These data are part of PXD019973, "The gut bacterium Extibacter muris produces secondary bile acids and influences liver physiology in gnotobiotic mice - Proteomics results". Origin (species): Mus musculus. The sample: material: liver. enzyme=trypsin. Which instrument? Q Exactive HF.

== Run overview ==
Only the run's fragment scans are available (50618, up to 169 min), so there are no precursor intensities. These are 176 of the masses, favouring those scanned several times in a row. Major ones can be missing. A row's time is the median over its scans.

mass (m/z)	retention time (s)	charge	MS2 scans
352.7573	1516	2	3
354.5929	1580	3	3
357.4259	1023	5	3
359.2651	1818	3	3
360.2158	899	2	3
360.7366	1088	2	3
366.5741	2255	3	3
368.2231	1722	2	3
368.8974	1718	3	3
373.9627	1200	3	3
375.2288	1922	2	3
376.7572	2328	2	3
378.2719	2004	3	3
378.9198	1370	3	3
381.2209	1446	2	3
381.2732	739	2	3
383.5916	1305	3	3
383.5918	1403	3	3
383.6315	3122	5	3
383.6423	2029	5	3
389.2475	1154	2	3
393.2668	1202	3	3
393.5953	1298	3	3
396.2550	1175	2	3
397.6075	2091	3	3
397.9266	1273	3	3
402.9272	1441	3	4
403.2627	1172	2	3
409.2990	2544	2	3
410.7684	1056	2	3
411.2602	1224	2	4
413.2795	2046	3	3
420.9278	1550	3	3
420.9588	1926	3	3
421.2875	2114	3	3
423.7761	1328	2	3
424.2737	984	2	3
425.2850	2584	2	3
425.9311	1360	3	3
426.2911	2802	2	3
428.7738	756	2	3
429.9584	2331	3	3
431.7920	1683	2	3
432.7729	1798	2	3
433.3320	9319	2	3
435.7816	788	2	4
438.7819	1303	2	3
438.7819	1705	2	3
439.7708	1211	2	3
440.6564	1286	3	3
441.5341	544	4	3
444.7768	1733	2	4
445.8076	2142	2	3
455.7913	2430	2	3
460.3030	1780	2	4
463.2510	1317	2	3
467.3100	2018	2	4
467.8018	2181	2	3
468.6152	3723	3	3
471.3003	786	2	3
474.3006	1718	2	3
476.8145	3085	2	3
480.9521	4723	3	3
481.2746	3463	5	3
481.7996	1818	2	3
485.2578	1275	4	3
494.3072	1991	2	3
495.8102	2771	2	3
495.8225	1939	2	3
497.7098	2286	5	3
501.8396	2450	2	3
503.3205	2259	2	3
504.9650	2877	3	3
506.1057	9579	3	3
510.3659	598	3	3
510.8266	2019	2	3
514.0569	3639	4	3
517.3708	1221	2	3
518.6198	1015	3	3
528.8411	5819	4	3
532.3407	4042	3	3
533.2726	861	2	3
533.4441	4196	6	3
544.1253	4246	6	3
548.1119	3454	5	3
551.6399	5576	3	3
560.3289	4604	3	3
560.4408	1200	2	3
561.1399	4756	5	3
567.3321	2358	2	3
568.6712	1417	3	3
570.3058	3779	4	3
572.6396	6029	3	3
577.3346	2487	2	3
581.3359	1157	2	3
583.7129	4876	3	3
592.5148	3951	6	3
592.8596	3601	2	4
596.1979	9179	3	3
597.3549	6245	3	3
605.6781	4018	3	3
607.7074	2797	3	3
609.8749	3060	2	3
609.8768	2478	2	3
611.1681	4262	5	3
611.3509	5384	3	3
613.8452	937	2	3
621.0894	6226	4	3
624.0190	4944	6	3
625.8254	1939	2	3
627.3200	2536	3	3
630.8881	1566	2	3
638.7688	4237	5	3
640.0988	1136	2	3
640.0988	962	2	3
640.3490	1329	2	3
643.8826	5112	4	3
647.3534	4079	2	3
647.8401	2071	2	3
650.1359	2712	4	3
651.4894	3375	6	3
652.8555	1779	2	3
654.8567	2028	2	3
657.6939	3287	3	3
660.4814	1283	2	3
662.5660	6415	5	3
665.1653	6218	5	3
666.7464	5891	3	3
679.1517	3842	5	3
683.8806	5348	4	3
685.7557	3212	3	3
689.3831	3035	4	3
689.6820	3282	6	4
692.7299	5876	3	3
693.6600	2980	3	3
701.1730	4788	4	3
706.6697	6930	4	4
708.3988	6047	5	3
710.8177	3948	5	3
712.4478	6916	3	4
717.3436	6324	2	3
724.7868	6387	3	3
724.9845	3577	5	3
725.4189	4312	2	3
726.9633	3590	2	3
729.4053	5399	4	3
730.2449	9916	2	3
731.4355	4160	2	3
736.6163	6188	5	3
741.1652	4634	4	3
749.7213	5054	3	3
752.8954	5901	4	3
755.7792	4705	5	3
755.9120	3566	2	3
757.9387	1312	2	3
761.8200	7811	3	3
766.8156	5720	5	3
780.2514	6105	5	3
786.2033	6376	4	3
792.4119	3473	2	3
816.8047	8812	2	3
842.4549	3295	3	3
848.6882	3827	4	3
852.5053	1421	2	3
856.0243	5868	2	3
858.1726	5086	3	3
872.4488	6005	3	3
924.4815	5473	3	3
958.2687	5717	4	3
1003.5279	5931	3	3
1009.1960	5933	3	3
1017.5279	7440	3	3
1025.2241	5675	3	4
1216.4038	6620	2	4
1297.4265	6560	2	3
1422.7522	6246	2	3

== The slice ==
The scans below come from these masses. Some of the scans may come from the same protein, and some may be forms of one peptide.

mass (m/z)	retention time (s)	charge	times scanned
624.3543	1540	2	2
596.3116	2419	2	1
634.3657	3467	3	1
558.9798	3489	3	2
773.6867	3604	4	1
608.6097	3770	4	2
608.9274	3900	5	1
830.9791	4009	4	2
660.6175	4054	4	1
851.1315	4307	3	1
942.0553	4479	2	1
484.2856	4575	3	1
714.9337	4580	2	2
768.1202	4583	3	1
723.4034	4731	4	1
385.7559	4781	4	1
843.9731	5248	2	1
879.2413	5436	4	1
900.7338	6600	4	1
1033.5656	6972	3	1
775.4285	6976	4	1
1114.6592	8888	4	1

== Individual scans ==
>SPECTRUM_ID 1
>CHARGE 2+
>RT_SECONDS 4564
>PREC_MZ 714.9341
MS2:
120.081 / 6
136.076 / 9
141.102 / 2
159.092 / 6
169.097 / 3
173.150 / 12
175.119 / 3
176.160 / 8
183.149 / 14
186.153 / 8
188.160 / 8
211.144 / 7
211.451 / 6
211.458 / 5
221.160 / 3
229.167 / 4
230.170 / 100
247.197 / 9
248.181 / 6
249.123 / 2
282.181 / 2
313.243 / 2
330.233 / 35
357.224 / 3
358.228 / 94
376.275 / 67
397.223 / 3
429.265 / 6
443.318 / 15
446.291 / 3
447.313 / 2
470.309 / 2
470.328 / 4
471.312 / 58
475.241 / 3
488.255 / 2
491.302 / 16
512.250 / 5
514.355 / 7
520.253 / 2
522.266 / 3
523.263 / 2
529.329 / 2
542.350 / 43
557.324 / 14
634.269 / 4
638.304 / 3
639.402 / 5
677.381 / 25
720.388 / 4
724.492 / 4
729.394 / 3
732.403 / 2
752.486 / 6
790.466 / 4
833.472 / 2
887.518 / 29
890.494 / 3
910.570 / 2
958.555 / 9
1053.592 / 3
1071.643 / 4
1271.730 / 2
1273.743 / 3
Peak assignments: 376.275 y1 +K(+229.16); 491.302 y2 +D; 677.381 y3 +W; 790.466 y4 +I; 887.518 y5 +P; 958.555 y6 +A; 1071.643 y7 +L; 358.228 b1 +(+229.16)-Q; 471.312 b2 +L; 542.350 b3 +A; 639.402 b4 +P; 752.486 b5 +I; 1053.592 b7 +WD; 330.233 a1; 443.318 a2; 514.355 a3; 724.492 a5; 141.102 internal AP-CO; 169.097 internal AP; 183.149 internal PI-CO; 211.144 internal PI; 282.181 internal LAP; 397.223 internal PIW; 512.250 internal PIWD; 159.092 Imm-W; 230.170 cleaved tag
Best hit: (+229.16)-QLAPIWDK(+229.16) - firm, 99%

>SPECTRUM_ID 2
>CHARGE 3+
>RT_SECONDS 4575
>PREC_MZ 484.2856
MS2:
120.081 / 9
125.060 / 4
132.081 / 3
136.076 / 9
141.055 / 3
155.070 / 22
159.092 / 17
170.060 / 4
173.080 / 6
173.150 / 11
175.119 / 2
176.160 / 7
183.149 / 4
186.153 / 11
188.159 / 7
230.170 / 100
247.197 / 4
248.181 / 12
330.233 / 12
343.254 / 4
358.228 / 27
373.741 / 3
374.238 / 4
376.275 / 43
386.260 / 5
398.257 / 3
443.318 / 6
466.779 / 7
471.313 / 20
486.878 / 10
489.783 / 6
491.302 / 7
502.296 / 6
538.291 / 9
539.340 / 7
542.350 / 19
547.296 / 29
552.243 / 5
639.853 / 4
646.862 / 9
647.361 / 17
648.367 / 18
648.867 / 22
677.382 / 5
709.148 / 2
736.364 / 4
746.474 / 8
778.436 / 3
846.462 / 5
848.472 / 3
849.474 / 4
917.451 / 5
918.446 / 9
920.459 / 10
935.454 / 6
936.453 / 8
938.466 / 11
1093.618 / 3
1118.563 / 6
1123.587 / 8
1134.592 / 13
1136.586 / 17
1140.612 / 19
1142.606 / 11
Peak assignments: -
Best hit: not identified

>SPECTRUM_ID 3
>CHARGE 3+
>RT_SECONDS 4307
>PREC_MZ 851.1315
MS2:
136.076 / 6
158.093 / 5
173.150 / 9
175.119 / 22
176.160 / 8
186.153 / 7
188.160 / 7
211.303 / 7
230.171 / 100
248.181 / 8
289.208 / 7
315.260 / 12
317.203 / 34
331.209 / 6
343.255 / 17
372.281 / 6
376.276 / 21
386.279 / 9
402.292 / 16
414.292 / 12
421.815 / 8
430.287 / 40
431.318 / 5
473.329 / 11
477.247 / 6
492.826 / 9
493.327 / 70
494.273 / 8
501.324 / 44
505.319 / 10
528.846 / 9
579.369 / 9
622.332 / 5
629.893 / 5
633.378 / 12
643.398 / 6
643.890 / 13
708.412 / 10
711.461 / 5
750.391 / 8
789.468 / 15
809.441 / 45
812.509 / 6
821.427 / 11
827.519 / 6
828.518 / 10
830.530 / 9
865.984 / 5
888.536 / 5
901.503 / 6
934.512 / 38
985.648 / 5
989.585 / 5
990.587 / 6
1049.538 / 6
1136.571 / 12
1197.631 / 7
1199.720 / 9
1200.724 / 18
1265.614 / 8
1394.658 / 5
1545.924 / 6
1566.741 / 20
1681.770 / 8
Peak assignments: 175.119 y1 +R; 331.209 y3 +GV; 494.273 y4 +Y; 622.332 y5 +Q; 750.391 y6 +Q; 821.427 y7 +A; 934.512 y8 +L; 1049.538 y9 +D; 1136.571 y10 +S; 1265.614 y11 +E; 1394.658 y12 +E; 1566.741 y14 +AT; 1681.770 y15 +D; 343.255 b1 +(+229.16)-L; 414.292 b2 +A; 386.279 b3(2+) +K(+229.16); 985.648 b5 +VD; 493.327 b5(2+); 528.846 b6(2+) +A; 579.369 b7(2+) +T; 643.890 b8(2+) +E; 708.412 b9(2+) +E; 809.441 b11(2+) +SD; 865.984 b12(2+) +L; 901.503 b13(2+) +A; 158.093 y1-NH3; 477.247 y4-NH3; 315.260 a1; 643.398 internal AK(+229.16)VD; 136.076 Imm-Y; 230.171 cleaved tag
Best hit: (+229.16)-LAK(+229.16)VDATEESDLAQQYGVR - firm, 99%

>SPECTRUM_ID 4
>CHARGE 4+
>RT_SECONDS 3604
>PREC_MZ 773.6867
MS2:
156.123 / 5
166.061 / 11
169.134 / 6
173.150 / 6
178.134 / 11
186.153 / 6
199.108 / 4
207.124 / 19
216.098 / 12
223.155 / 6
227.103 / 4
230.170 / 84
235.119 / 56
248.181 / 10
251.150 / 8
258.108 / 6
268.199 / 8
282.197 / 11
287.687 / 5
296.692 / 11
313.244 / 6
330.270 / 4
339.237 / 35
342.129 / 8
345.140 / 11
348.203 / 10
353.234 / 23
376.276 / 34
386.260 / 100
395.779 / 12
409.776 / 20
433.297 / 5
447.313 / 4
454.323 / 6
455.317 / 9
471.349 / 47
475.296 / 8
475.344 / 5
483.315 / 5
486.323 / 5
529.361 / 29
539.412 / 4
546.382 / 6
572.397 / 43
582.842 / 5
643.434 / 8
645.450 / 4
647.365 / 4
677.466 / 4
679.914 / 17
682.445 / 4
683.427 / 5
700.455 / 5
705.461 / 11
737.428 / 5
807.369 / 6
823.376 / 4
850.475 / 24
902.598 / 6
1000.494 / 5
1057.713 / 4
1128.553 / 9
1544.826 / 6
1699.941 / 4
Peak assignments: 376.276 y1 +K(+229.16); 475.344 y2 +V; 572.397 y3 +P; 700.455 y4 +Q; 1057.713 y5 +K(+229.16); 529.361 y5(2+); 679.914 y7(2+) +WD; 737.428 y8(2+) +D; 1699.941 y10 +PE; 850.475 y10(2+); 471.349 b2 +IK(+229.16); 705.461 b4 +PH; 353.234 b4(2+); 409.776 b5(2+) +L; 475.296 b6(2+) +M; 582.842 b8(2+) +SQ; 647.365 b9(2+) +E; 682.445 y4-H2O; 683.427 y4-NH3; 454.323 b2-NH3; 677.466 a4; 342.129 internal PED; 345.140 internal SQE; 348.203 internal PHL; 1000.494 internal PEDWDK(+229.16); 230.170 cleaved tag
Best hit: IK(+229.16)PHLMSQEVPEDWDK(+229.16)QPVK(+229.16) - firm, 99%

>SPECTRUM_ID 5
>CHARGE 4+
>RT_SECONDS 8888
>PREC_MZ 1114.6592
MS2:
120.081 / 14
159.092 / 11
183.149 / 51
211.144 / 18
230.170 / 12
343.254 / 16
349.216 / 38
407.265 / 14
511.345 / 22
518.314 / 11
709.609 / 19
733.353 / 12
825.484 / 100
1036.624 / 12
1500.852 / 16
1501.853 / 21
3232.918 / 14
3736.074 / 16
Peak assignments: 1500.852 y14; 343.254 b1 +(+229.16)-L; 511.345 b3 +PA; 825.484 b5 +WQ; 183.149 internal PI-CO; 211.144 internal PI; 120.081 Imm-F; 159.092 Imm-W; 230.170 cleaved tag; 1501.853 y14 iso1
Best hit: (+229.16)-LPAWQPILTAGTVLPTFFIIGLIFIPIGIGIFVTSNNIR selected as M+3 - tentative, 60%

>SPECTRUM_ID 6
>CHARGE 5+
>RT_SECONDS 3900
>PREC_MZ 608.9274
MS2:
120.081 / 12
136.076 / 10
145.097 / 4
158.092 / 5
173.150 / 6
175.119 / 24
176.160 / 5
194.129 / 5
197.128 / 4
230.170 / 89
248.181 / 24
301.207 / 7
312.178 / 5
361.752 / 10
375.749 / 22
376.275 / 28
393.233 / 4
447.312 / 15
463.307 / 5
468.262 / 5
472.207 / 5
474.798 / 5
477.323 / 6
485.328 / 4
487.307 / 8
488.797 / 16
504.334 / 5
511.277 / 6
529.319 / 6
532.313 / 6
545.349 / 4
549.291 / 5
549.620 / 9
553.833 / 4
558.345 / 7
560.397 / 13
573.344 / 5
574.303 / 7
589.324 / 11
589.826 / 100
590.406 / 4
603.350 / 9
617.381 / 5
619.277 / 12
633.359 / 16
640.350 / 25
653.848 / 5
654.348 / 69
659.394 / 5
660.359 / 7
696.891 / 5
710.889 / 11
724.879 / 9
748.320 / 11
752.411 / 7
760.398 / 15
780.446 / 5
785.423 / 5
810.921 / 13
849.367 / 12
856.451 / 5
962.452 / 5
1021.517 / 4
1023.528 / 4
Peak assignments: 175.119 y1 +R; 312.178 y2 +H; 472.207 y3 +C(+57.02); 619.277 y4 +F; 748.320 y5 +E; 849.367 y6 +T; 962.452 y7 +I; 660.359 y8(2+) +K(+229.16); 724.879 y9(2+) +E; 760.398 y10(2+) +A; 810.921 y11(2+) +T; 393.233 b1 +(+229.16)-Y; 375.749 b2(2+) +K(+229.16); 488.797 b4(2+) +PE; 532.313 b5(2+) +S; 589.826 b6(2+) +D; 654.348 b7(2+) +E; 710.889 b8(2+) +L; 158.092 y1-NH3; 752.411 b9-H2O(2+); 487.307 internal EK(+229.16); 558.345 internal AEK(+229.16); 659.394 internal TAEK(+229.16); 120.081 Imm-F; 136.076 Imm-Y; 230.170 cleaved tag
Best hit: (+229.16)-YK(+229.16)PESDELTAEK(+229.16)ITEFC(+57.02)HR - firm, 99%

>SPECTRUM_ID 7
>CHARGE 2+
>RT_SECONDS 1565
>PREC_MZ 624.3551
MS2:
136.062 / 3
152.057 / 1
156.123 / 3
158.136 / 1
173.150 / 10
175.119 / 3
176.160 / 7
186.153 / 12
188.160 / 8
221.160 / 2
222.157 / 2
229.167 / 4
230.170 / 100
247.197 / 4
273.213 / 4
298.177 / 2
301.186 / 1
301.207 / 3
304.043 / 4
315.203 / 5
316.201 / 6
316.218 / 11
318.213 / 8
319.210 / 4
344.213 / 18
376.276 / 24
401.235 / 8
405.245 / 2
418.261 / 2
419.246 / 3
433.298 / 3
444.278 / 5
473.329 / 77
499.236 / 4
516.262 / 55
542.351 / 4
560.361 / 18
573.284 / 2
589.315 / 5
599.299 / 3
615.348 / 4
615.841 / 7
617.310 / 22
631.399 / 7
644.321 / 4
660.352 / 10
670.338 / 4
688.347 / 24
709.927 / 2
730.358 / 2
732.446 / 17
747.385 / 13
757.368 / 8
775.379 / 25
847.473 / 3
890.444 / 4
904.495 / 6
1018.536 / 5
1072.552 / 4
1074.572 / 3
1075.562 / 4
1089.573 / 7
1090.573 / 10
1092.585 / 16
Peak assignments: 376.276 y1 +K(+229.16); 473.329 y2 +P; 560.361 y3 +S; 631.399 y4 +A; 316.201 y4(2+); 732.446 y5 +T; 847.473 y6 +D; 904.495 y7 +G; 344.213 b1 +(+229.16)-N; 401.235 b2 +G; 516.262 b3 +D; 617.310 b4 +T; 688.347 b5 +A; 775.379 b6 +S; 542.351 y3-H2O; 499.236 b3-NH3; 599.299 b4-H2O; 670.338 b5-H2O; 757.368 b6-H2O; 316.218 a1; 589.315 a4; 660.352 a5; 747.385 a6; 615.348 p-H2O(2+); 615.841 p-NH3(2+); 230.170 cleaved tag
Best hit: (+229.16)-NGDTASPK(+229.16) - firm, 99%

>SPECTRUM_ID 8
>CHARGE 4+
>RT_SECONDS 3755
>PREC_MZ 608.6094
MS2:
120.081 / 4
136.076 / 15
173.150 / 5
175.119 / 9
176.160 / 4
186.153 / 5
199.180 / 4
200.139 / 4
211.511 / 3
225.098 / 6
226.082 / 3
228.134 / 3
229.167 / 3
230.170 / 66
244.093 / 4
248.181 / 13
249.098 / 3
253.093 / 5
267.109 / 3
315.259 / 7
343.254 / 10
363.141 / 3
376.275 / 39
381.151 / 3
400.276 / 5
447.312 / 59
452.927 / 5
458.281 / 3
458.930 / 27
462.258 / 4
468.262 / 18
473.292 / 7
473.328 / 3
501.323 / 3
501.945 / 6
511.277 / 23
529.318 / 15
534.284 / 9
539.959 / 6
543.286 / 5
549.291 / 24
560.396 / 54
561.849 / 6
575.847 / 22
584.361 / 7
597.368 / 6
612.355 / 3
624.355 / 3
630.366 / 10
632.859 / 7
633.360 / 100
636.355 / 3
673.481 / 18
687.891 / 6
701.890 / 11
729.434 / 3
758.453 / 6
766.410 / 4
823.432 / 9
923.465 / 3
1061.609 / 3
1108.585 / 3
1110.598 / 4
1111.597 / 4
Peak assignments: 376.275 y1 +K(+229.16); 447.312 y2 +A; 560.396 y3 +I; 673.481 y4 +I; 343.254 b1 +(+229.16)-L; 400.276 b2 +G; 529.318 b3 +E; 630.366 b4 +T; 575.847 b6(2+) +YK(+229.16); 633.360 b7(2+) +D; 701.890 b8(2+) +H; 468.262 b8(3+); 766.410 b9(2+) +E; 511.277 b9(3+); 823.432 b10(2+) +N; 549.291 b10(3+); 632.859 y9-NH3(2+); 612.355 b4-H2O; 624.355 b7-H2O(2+); 315.259 a1; 501.323 a3; 200.139 internal NI-CO; 225.098 internal DH-CO; 226.082 internal EN-H2O; 228.134 internal NI; 244.093 internal EN; 249.098 internal HE-H2O; 253.093 internal DH; 267.109 internal HE; 363.141 internal HEN-H2O; 381.151 internal HEN; 473.292 internal K(+229.16)D; 636.355 internal YK(+229.16)D; 136.076 Imm-Y; 230.170 cleaved tag
Best hit: (+229.16)-LGETYK(+229.16)DHENIIIAK(+229.16) - firm, 99%

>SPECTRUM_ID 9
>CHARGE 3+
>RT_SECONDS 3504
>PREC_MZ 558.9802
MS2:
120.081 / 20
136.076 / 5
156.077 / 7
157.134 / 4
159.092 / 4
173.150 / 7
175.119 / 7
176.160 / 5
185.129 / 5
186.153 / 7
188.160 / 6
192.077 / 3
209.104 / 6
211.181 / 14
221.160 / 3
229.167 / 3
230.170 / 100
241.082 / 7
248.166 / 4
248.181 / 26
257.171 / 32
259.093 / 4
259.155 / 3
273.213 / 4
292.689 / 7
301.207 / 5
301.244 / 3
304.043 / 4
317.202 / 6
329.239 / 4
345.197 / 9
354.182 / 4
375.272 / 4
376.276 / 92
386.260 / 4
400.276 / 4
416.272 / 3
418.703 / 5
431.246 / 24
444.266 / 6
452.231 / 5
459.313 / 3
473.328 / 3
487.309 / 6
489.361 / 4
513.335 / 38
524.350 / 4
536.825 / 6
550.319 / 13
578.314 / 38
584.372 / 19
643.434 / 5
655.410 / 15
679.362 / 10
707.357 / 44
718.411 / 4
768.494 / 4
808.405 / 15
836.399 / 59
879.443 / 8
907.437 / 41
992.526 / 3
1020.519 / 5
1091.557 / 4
Peak assignments: 376.276 y1 +K(+229.16); 513.335 y2 +H; 257.171 y2(2+); 584.372 y3 +A; 292.689 y3(2+); 655.410 y4 +A; 768.494 y5 +L; 317.202 b1 +(+229.16)-S; 431.246 b2 +N; 578.314 b3 +F; 707.357 b4 +E; 836.399 b5 +E; 907.437 b6 +A; 1020.519 b7 +L; 1091.557 b8 +A; 550.319 a3; 679.362 a4; 808.405 a5; 879.443 a6; 992.526 a7; 157.134 internal AL-CO; 185.129 internal AL; 209.104 internal AH; 241.082 internal EE-H2O; 259.093 internal EE; 120.081 Imm-F; 230.170 cleaved tag
Best hit: (+229.16)-SNFEEALAAHK(+229.16) - firm, 99%

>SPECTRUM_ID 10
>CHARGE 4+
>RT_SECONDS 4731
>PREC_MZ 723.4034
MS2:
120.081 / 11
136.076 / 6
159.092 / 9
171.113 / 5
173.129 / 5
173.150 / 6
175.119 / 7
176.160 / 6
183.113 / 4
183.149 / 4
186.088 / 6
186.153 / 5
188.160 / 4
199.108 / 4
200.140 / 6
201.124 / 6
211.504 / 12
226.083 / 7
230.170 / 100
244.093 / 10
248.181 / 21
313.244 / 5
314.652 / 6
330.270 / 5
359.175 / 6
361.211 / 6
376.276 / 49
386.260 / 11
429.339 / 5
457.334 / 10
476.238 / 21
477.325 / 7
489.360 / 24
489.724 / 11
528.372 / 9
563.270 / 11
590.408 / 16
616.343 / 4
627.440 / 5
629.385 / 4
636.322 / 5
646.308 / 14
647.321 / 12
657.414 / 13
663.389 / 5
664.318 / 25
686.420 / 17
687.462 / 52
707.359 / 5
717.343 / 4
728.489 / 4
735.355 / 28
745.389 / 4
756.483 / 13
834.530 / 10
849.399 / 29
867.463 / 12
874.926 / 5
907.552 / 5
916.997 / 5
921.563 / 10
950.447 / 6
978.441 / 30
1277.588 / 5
Peak assignments: 376.276 y1 +K(+229.16); 489.360 y2 +L; 590.408 y3 +T; 687.462 y4 +P; 834.530 y5 +F; 921.563 y6 +S; 907.552 y12(2+); 361.211 b1 +(+229.16)-M; 476.238 b2 +D; 563.270 b3 +S; 664.318 b4 +T; 735.355 b5 +A; 849.399 b6 +N; 978.441 b7 +E; 1277.588 b10 +VEA; 867.463 b12(2+) +VK(+229.16); 916.997 b13(2+) +V; 646.308 b4-H2O; 717.343 b5-H2O; 636.322 a4; 707.359 a5; 950.447 a7; 171.113 internal AV; 186.088 internal AN; 199.108 internal PT; 226.083 internal NE-H2O; 244.093 internal NE; 429.339 internal VK(+229.16)-CO; 457.334 internal VK(+229.16); 528.372 internal AVK(+229.16); 627.440 internal AVK(+229.16)V; 657.414 internal EAVK(+229.16); 120.081 Imm-F; 230.170 cleaved tag
Best hit: (+229.16)-MDSTANEVEAVK(+229.16)VHSFPTLK(+229.16) - firm, 99%

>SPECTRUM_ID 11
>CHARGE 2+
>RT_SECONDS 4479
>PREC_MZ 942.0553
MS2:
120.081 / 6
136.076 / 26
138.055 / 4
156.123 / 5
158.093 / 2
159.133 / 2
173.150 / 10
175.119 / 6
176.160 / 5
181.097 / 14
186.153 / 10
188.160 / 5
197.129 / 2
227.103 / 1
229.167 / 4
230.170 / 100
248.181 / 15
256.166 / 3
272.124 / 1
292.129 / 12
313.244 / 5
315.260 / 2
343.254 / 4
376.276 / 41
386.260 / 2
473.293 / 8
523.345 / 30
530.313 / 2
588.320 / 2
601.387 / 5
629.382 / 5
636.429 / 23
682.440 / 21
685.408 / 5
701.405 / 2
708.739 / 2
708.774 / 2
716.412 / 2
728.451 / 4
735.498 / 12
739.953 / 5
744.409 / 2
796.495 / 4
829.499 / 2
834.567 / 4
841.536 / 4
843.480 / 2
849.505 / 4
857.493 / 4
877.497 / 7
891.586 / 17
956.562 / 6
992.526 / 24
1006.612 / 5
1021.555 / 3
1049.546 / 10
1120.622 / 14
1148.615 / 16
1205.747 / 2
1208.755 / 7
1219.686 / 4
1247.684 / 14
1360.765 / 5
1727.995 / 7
Peak assignments: 376.276 y1 +K(+229.16); 523.345 y2 +F; 636.429 y3 +L; 735.498 y4 +V; 834.567 y5 +V; 891.586 y6 +G; 1006.612 y7 +D; 682.440 y8(2+) +K(+229.16); 739.953 y9(2+) +D; 796.495 y10(2+) +L; 292.129 b2 +YQ; 877.497 b5 +LDK(+229.16); 992.526 b6 +D; 1049.546 b7 +G; 1148.615 b8 +V; 1247.684 b9 +V; 1360.765 b10 +L; 849.505 a5; 1021.555 a7; 1120.622 a8; 1219.686 a9; 256.166 internal GVV; 272.124 internal DGV; 473.293 internal DK(+229.16); 530.313 internal K(+229.16)DG; 588.320 internal DK(+229.16)D; 629.382 internal K(+229.16)DGV; 701.405 internal LDK(+229.16)D; 120.081 Imm-F; 136.076 Imm-Y; 230.170 cleaved tag
Best hit: YQLDK(+229.16)DGVVLFK(+229.16) - firm, 99%

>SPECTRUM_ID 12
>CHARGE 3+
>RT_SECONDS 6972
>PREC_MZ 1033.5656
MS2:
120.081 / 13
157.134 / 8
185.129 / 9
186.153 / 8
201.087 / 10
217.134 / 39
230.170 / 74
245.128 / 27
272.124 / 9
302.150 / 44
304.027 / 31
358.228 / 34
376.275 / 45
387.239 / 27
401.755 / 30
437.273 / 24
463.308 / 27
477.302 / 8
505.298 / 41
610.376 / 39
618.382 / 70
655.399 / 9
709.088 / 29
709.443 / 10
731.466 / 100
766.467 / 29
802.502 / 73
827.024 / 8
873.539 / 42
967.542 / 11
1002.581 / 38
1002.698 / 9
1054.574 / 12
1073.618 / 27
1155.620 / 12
Peak assignments: 376.275 y1 +K(+229.16); 463.308 y2 +S; 610.376 y3 +F; 709.443 y4 +V; 766.467 y5 +G; 967.542 y7 +NS; 1054.574 y8 +S; 1155.620 y9 +T; 358.228 b1 +(+229.16)-Q; 505.298 b2 +F; 618.382 b3 +L; 731.466 b4 +L; 802.502 b5 +A; 873.539 b6 +A; 1002.581 b7 +E; 1073.618 b8 +A; 477.302 a2; 157.134 internal LA-CO; 185.129 internal LA; 201.087 internal AE; 217.134 internal PF-CO; 245.128 internal PF; 272.124 internal AAE; 302.150 internal PFG; 120.081 Imm-F; 230.170 cleaved tag
Best hit: (+229.16)-QFLLAAEAIDDIPFGITSNSGVFSK(+229.16) - firm, 99%

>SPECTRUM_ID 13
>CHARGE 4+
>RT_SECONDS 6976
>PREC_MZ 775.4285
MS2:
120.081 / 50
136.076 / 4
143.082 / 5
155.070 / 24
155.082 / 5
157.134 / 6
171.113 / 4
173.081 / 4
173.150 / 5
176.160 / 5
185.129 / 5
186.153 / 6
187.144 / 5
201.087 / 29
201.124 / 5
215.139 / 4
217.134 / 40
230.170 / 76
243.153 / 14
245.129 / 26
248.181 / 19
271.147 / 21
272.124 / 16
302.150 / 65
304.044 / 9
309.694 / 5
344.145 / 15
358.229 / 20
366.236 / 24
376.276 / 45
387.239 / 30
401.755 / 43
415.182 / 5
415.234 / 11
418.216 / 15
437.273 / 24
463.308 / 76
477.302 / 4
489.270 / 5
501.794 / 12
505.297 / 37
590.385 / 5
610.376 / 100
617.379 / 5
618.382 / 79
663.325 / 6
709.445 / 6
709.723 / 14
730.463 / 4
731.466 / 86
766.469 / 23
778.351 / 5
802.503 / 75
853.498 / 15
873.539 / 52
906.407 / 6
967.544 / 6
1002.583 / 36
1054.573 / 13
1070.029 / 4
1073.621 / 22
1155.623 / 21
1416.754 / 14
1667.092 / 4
Same neutral mass as scan 12, in a different charge state and at about the same time. The peaks in common include that scan's y1, y2, y3, y4, y5, y7, y8 and y9.
Peak assignments: 376.276 y1 +K(+229.16); 463.308 y2 +S; 610.376 y3 +F; 709.445 y4 +V; 766.469 y5 +G; 853.498 y6 +S; 967.544 y7 +N; 1054.573 y8 +S; 1155.623 y9 +T; 358.229 b1 +(+229.16)-Q; 505.297 b2 +F; 618.382 b3 +L; 731.466 b4 +L; 802.503 b5 +A; 873.539 b6 +A; 1002.583 b7 +E; 1073.621 b8 +A; 1416.754 b11 +IDD; 477.302 a2; 590.385 a3; 143.082 internal AA; 157.134 internal LA-CO; 171.113 internal GI; 185.129 internal LA; 187.144 internal IT-CO; 201.087 internal AE; 215.139 internal IT; 217.134 internal PF-CO; 245.129 internal PF; 272.124 internal AAE; 302.150 internal PFG; 344.145 internal IDD; 415.182 internal AIDD; 415.234 internal IPFG; 120.081 Imm-F; 230.170 cleaved tag
Best hit: (+229.16)-QFLLAAEAIDDIPFGITSNSGVFSK(+229.16) - firm, 99%

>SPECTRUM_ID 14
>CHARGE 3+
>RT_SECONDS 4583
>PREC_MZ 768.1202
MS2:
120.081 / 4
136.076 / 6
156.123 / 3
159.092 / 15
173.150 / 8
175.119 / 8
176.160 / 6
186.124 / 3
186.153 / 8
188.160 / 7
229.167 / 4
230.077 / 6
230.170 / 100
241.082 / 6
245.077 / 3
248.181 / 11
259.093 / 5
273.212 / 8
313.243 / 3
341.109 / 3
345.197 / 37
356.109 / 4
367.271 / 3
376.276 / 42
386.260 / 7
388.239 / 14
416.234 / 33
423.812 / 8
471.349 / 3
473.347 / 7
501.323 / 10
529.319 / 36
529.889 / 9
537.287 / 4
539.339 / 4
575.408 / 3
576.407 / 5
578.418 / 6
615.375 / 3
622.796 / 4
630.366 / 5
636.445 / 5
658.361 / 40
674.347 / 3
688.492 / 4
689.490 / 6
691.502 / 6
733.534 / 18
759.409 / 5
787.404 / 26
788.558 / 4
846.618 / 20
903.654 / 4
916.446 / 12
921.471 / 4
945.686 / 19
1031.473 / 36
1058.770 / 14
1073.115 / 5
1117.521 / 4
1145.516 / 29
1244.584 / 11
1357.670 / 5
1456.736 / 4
Peak assignments: 376.276 y1 +K(+229.16); 733.534 y2 +K(+229.16); 367.271 y2(2+); 846.618 y3 +L; 423.812 y3(2+); 945.686 y4 +V; 473.347 y4(2+); 1058.770 y5 +L; 529.889 y5(2+); 636.445 y7(2+) +NV; 345.197 b1 +(+229.16)-D; 416.234 b2 +A; 529.319 b3 +L; 658.361 b4 +E; 787.404 b5 +E; 916.446 b6 +E; 1031.473 b7 +D; 1145.516 b8 +N; 1244.584 b9 +V; 1357.670 b10 +L; 1456.736 b11 +V; 388.239 a2; 501.323 a3; 630.366 a4; 759.409 a5; 1117.521 a8; 230.077 internal DN; 241.082 internal EE-H2O; 245.077 internal ED; 259.093 internal EE; 471.349 internal LK(+229.16); 230.170 cleaved tag
Best hit: (+229.16)-DALEEEDNVLVLK(+229.16)K(+229.16) - firm, 99%

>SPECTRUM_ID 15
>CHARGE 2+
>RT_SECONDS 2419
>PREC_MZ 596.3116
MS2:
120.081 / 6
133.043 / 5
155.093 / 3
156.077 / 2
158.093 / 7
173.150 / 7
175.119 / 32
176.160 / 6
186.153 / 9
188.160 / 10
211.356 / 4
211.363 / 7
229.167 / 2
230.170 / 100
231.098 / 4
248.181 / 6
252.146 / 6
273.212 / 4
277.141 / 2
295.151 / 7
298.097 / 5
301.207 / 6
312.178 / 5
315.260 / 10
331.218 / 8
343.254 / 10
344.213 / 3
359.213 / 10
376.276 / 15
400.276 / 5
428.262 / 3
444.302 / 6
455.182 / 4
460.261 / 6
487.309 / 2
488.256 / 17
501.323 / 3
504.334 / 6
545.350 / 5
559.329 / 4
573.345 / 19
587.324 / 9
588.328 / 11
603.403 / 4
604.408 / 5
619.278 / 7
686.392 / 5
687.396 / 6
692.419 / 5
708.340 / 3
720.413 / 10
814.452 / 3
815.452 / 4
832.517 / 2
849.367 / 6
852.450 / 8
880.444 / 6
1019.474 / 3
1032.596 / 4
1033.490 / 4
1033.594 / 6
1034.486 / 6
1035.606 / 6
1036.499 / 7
Against scan 6, the neutral mass is about 1848.99 Da lighter. Recurring here: scan 6's y1, y2, y4 and y6.
Peak assignments: 175.119 y1 +R; 312.178 y2 +H; 619.278 y4 +FC(+57.02); 849.367 y6 +TE; 343.254 b1 +(+229.16)-I; 444.302 b2 +T; 573.345 b3 +E; 720.413 b4 +F; 880.444 b5 +C(+57.02); 158.093 y1-NH3; 295.151 y2-NH3; 455.182 y3-NH3; 315.260 a1; 545.350 a3; 692.419 a4; 852.450 a5; 120.081 Imm-F; 133.043 Imm-C(cam); 230.170 cleaved tag
Best hit: (+229.16)-ITEFC(+57.02)HR - firm, 99%

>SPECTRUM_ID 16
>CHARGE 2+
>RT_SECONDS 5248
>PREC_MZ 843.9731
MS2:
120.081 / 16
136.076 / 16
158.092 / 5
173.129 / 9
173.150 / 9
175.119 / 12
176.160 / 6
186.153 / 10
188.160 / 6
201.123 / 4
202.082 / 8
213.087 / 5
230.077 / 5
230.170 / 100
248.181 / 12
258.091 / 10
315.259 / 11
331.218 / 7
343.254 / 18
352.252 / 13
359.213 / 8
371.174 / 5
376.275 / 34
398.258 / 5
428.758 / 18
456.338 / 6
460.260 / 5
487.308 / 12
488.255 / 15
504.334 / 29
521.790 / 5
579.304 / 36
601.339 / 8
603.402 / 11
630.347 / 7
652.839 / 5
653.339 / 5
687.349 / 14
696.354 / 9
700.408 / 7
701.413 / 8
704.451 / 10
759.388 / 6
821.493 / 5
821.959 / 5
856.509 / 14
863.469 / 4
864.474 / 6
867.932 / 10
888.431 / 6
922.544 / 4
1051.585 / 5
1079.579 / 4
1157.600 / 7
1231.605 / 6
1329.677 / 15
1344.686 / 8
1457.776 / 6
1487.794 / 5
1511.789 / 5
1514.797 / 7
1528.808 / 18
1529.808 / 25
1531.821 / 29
Peak assignments: 376.275 y1 +K(+229.16); 759.388 y4 +E(+21.98)MT; 888.431 y5 +E; 1231.605 y8 +TLE; 1344.686 y9 +I; 343.254 b1 +(+229.16)-L; 456.338 b2 +I; 1079.579 b7; 315.259 a1; 1051.585 a7; 230.170 cleaved tag
Best hit: (+229.16)-LITLEEEMTK(+229.16) with a sodium ion in place of a proton (+21.982 Da); the site is not settled - tentative, 40%

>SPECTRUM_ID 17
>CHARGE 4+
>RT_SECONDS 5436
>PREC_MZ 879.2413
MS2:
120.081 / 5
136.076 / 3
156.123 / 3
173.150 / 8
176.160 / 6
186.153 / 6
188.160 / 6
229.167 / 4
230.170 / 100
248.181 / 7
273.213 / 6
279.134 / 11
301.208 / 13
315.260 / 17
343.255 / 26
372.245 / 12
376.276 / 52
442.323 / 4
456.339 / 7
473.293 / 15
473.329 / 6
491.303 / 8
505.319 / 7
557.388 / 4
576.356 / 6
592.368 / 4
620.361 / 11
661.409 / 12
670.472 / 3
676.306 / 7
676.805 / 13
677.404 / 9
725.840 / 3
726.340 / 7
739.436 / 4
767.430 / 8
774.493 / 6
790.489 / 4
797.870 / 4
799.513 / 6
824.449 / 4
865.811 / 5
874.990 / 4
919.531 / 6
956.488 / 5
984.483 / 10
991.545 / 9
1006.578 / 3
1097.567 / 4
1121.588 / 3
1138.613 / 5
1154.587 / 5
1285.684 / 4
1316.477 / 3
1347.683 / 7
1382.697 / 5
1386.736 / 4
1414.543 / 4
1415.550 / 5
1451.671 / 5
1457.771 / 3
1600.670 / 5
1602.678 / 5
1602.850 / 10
Peak assignments: 376.276 y1 +K(+229.16); 505.319 y2 +E; 576.356 y3 +A; 677.404 y4 +T; 790.489 y5 +L; 919.531 y6 +E; 1121.588 y8 +SD; 1347.683 y10 +PE; 343.255 b1 +(+229.16)-L; 456.339 b2 +I; 557.388 b3 +T; 670.472 b4 +L; 799.513 b5 +E; 865.811 b16(3+); 315.260 a1; 874.990 p-NH3(4+); 136.076 Imm-Y; 230.170 cleaved tag
Best hit: (+229.16)-LITLEEEMTK(+229.16)YK(+229.16)PESDELTAEK(+229.16) - firm, 99%

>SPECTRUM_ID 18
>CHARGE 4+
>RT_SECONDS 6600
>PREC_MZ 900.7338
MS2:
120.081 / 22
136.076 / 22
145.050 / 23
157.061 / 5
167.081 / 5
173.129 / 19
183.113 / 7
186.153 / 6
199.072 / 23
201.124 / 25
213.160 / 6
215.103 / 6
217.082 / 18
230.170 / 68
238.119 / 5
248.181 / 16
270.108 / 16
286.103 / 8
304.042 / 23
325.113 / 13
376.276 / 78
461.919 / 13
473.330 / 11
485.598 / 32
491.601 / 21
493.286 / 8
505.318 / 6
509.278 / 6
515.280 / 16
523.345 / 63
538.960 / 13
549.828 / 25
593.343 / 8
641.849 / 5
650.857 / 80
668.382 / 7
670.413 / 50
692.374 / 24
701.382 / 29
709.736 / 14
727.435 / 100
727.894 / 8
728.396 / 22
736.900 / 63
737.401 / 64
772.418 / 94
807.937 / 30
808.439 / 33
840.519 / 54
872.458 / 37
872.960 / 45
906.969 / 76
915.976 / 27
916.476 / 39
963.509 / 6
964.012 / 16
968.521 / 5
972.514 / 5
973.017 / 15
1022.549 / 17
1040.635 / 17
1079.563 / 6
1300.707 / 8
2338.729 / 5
Peak assignments: 376.276 y1 +K(+229.16); 523.345 y2 +F; 670.413 y3 +F; 727.435 y4 +G; 840.519 y5 +I; 1040.635 y7 +TV; 493.286 b8(2+); 549.828 b9(2+) +L; 593.343 b10(2+) +S; 1300.707 b11 +D; 650.857 b11(2+); 701.382 b12(2+) +T; 736.900 b13(2+) +A; 772.418 b14(2+) +A; 807.937 b15(2+) +A; 872.458 b16(2+) +E; 915.976 b17(2+) +S; 972.514 b18(2+) +L; 1079.563 b20(2+) +VD; 641.849 b11-H2O(2+); 692.374 b12-H2O(2+); 727.894 b13-H2O(2+); 906.969 b17-H2O(2+); 963.509 b18-H2O(2+); 964.012 b18-NH3(2+); 173.129 internal LS-CO; 183.113 internal LS-H2O; 199.072 internal DT-H2O; 201.124 internal LS; 213.160 internal LV; 215.103 internal VD; 217.082 internal DT; 120.081 Imm-F; 230.170 cleaved tag; 737.401 b13(2+) iso1; 808.439 b15(2+) iso1; 872.960 b16(2+) iso1; 916.476 b17(2+) iso1
Best hit: (+229.16)-RTGPAATTLSDTAAAESLVDSSEVTVIGFFK(+229.16) - firm, 99%

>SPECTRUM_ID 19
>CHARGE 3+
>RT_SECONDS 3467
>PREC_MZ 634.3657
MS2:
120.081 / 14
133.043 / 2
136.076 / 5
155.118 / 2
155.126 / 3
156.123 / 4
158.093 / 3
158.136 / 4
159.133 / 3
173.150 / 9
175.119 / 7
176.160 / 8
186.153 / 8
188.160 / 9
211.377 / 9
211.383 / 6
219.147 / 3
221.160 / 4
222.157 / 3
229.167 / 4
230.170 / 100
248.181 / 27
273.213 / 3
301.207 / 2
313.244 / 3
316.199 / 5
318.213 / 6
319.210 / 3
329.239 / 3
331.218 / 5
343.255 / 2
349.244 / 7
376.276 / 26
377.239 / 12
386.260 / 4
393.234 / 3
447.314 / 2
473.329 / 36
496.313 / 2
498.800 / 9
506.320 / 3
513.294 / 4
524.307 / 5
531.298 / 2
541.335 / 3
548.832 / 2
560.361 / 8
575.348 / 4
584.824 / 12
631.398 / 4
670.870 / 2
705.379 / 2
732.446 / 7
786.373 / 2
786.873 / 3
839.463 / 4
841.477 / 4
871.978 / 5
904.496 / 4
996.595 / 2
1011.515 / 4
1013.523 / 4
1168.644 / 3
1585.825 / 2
Peak assignments: 376.276 y1 +K(+229.16); 473.329 y2 +P; 560.361 y3 +S; 631.398 y4 +A; 316.199 y4(2+); 732.446 y5 +T; 904.496 y7 +GD; 377.239 b1 +(+229.16)-F; 524.307 b2 +F; 996.595 b4 +K(+229.16)N(+0.98); 498.800 b4(2+); 1168.644 b6 +GD; 584.824 b6(2+); 670.870 b8(2+) +TA; 705.379 b9-H2O(2+); 349.244 a1; 496.313 a2; 120.081 Imm-F; 230.170 cleaved tag
Best hit: (+229.16)-FFK(+229.16)N(+0.98)GDTASPK(+229.16) selected as M+1 - good, 90%

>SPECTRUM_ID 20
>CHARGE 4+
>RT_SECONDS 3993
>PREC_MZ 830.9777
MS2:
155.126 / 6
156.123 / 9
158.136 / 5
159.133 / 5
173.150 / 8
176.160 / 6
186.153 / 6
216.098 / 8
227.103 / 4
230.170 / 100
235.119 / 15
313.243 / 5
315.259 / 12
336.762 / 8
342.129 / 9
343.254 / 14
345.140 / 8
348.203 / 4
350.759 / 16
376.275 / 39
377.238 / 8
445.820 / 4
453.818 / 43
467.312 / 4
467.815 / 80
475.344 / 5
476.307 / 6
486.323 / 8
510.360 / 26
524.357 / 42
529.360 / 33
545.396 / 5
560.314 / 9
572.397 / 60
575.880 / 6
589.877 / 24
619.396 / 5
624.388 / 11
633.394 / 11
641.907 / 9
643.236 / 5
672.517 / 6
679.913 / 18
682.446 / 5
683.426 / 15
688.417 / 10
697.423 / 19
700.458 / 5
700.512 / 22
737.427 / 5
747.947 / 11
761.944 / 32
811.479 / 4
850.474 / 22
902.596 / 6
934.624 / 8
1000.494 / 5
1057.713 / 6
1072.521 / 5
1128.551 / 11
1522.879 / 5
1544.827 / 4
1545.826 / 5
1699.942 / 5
Against scan 4, the neutral mass is about 229.16 Da heavier. Shared peaks include that scan's y3, y4, y5, y5(2+), y7(2+), y8(2+), y10 and y10(2+). Shifted by that mass, divided by the ion's charge: scan 4's b2 to 700.512, b4 to 934.624, b4(2+) to 467.815, b5(2+) to 524.357, b6(2+) to 589.877.
Peak assignments: 376.275 y1 +K(+229.16); 475.344 y2 +V; 572.397 y3 +P; 700.458 y4 +Q; 1057.713 y5 +K(+229.16); 529.360 y5(2+); 679.913 y7(2+) +WD; 737.427 y8(2+) +D; 1699.942 y10 +PE; 850.474 y10(2+); 343.254 b1 +(+229.16)-I; 700.512 b2 +K(+229.16); 350.759 b2(2+); 934.624 b4 +PH; 467.815 b4(2+); 524.357 b5(2+) +L; 589.877 b6(2+) +M; 633.394 b7(2+) +S; 697.423 b8(2+) +Q; 1522.879 b9 +E; 761.944 b9(2+); 811.479 b10(2+) +V; 682.446 y4-H2O; 683.426 y4-NH3; 624.388 b7-H2O(2+); 688.417 b8-H2O(2+); 315.259 a1; 672.517 a2; 216.098 internal SQ; 227.103 internal PE; 235.119 internal PH; 342.129 internal PED; 345.140 internal SQE; 348.203 internal PHL; 486.323 internal K(+229.16)Q; 643.236 internal PEDWD; 1000.494 internal PEDWDK(+229.16); 230.170 cleaved tag
Best hit: (+229.16)-IK(+229.16)PHLMSQEVPEDWDK(+229.16)QPVK(+229.16) - firm, 99%

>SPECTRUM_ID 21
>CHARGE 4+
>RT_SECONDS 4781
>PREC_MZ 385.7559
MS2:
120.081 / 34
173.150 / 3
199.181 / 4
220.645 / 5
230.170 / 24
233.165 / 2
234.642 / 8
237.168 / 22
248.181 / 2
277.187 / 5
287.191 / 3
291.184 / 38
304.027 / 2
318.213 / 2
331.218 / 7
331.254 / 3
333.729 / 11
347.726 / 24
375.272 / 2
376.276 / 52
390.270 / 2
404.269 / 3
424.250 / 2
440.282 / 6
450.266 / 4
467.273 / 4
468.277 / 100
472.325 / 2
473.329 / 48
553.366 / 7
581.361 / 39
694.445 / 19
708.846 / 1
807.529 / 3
Peak assignments: 376.276 y1 +K(+229.16); 473.329 y2 +P; 237.168 y2(2+); 331.218 b1 +(+229.16)-T; 468.277 b2 +H; 234.642 b2(2+); 581.361 b3 +I; 291.184 b3(2+); 694.445 b4 +L; 347.726 b4(2+); 807.529 b5 +L; 404.269 b5(2+); 450.266 b2-H2O; 440.282 a2; 553.366 a3; 120.081 Imm-F; 230.170 cleaved tag
Best hit: (+229.16)-THILLFLPK(+229.16) - firm, 99%

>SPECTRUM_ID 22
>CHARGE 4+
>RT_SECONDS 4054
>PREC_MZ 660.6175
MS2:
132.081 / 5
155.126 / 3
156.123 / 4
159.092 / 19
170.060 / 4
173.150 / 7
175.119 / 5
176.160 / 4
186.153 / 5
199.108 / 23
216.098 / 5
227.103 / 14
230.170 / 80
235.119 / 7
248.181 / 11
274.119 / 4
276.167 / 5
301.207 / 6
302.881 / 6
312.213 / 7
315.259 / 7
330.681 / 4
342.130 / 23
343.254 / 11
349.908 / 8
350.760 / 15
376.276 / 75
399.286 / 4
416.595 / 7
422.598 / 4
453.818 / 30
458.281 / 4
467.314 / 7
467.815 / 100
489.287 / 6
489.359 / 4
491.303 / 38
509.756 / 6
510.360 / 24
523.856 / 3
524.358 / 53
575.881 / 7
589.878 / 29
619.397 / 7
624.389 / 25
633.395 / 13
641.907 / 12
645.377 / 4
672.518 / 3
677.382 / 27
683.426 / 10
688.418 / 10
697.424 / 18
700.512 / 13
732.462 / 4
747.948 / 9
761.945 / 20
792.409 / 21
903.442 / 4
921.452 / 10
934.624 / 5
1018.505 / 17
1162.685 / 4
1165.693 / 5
Compared with scan 20, this peptide measures about 681.44 Da lighter. Shared peaks include that scan's b4, b4(2+), b5(2+), b6(2+), b7(2+), b8(2+), b9(2+) and y1. Moved by the same mass, divided by the ion's charge: that scan's y10 to 1018.505 (y6 here), y10(2+) to 509.756 (y6(2+) here).
Peak assignments: 376.276 y1 +K(+229.16); 491.303 y2 +D; 677.382 y3 +W; 792.409 y4 +D; 921.452 y5 +E; 1018.505 y6 +P; 509.756 y6(2+); 343.254 b1 +(+229.16)-I; 700.512 b2 +K(+229.16); 350.760 b2(2+); 399.286 b3(2+) +P; 934.624 b4 +H; 467.815 b4(2+); 312.213 b4(3+); 524.358 b5(2+) +L; 349.908 b5(3+); 589.878 b6(2+) +M; 633.395 b7(2+) +S; 422.598 b7(3+); 697.424 b8(2+) +Q; 761.945 b9(2+) +E; 330.681 y3-NH3(2+); 903.442 y5-H2O; 624.389 b7-H2O(2+); 688.418 b8-H2O(2+); 315.259 a1; 672.518 a2; 199.108 internal PE-CO; 216.098 internal SQ; 227.103 internal PE; 235.119 internal PH; 342.130 internal PED; 159.092 Imm-W; 230.170 cleaved tag
Best hit: (+229.16)-IK(+229.16)PHLMSQEVPEDWDK(+229.16) - firm, 99%

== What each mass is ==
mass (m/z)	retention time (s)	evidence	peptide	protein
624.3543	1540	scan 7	(+229.16)-NGDTASPK(+229.16)	P4hb
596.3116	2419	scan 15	(+229.16)-ITEFC(+57.02)HR	P4hb
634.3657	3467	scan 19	(+229.16)-FFK(+229.16)N(+0.98)GDTASPK(+229.16) selected as M+1	P4hb
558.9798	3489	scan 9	(+229.16)-SNFEEALAAHK(+229.16)	P4hb
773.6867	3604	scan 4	IK(+229.16)PHLMSQEVPEDWDK(+229.16)QPVK(+229.16)	P4hb
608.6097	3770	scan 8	(+229.16)-LGETYK(+229.16)DHENIIIAK(+229.16)	P4hb
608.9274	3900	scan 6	(+229.16)-YK(+229.16)PESDELTAEK(+229.16)ITEFC(+57.02)HR	P4hb
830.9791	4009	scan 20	(+229.16)-IK(+229.16)PHLMSQEVPEDWDK(+229.16)QPVK(+229.16)	P4hb
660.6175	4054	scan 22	(+229.16)-IK(+229.16)PHLMSQEVPEDWDK(+229.16)	P4hb
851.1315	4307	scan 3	(+229.16)-LAK(+229.16)VDATEESDLAQQYGVR	P4hb
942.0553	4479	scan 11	YQLDK(+229.16)DGVVLFK(+229.16)	P4hb
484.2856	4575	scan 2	unknown	-
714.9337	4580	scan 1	(+229.16)-QLAPIWDK(+229.16)	P4hb
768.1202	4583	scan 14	(+229.16)-DALEEEDNVLVLK(+229.16)K(+229.16)	P4hb
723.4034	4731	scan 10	(+229.16)-MDSTANEVEAVK(+229.16)VHSFPTLK(+229.16)	P4hb
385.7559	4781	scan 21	(+229.16)-THILLFLPK(+229.16)	P4hb
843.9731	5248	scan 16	(+229.16)-LITLEEEMTK(+229.16) plus a sodium ion in place of a proton (+21.982 Da), site not determined (only a guess)	P4hb, if the peptide is right
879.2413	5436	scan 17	(+229.16)-LITLEEEMTK(+229.16)YK(+229.16)PESDELTAEK(+229.16)	P4hb
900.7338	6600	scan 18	(+229.16)-RTGPAATTLSDTAAAESLVDSSEVTVIGFFK(+229.16)	P4hb
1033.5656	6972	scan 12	(+229.16)-QFLLAAEAIDDIPFGITSNSGVFSK(+229.16)	P4hb
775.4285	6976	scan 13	(+229.16)-QFLLAAEAIDDIPFGITSNSGVFSK(+229.16)	P4hb
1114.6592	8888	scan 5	(+229.16)-LPAWQPILTAGTVLPTFFIIGLIFIPIGIGIFVTSNNIR selected as M+3 (uncertain)	Tmem30a, if the peptide is right

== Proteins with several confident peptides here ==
- Scans 1, 3, 4, 6, 7, 8, 9, 10, 11, 12, 13, 14, 15, 17, 18, 19, 20, 21 and 22: 17 peptides of Protein disulfide-isomerase (P4hb, P09103). These scans cover residues 20-44, 81-99, 106-116, 134-164, 173-209, 257-265, 319-347, 353-372 and 404-446 of its 509 residues. Scan 16 may belong here too.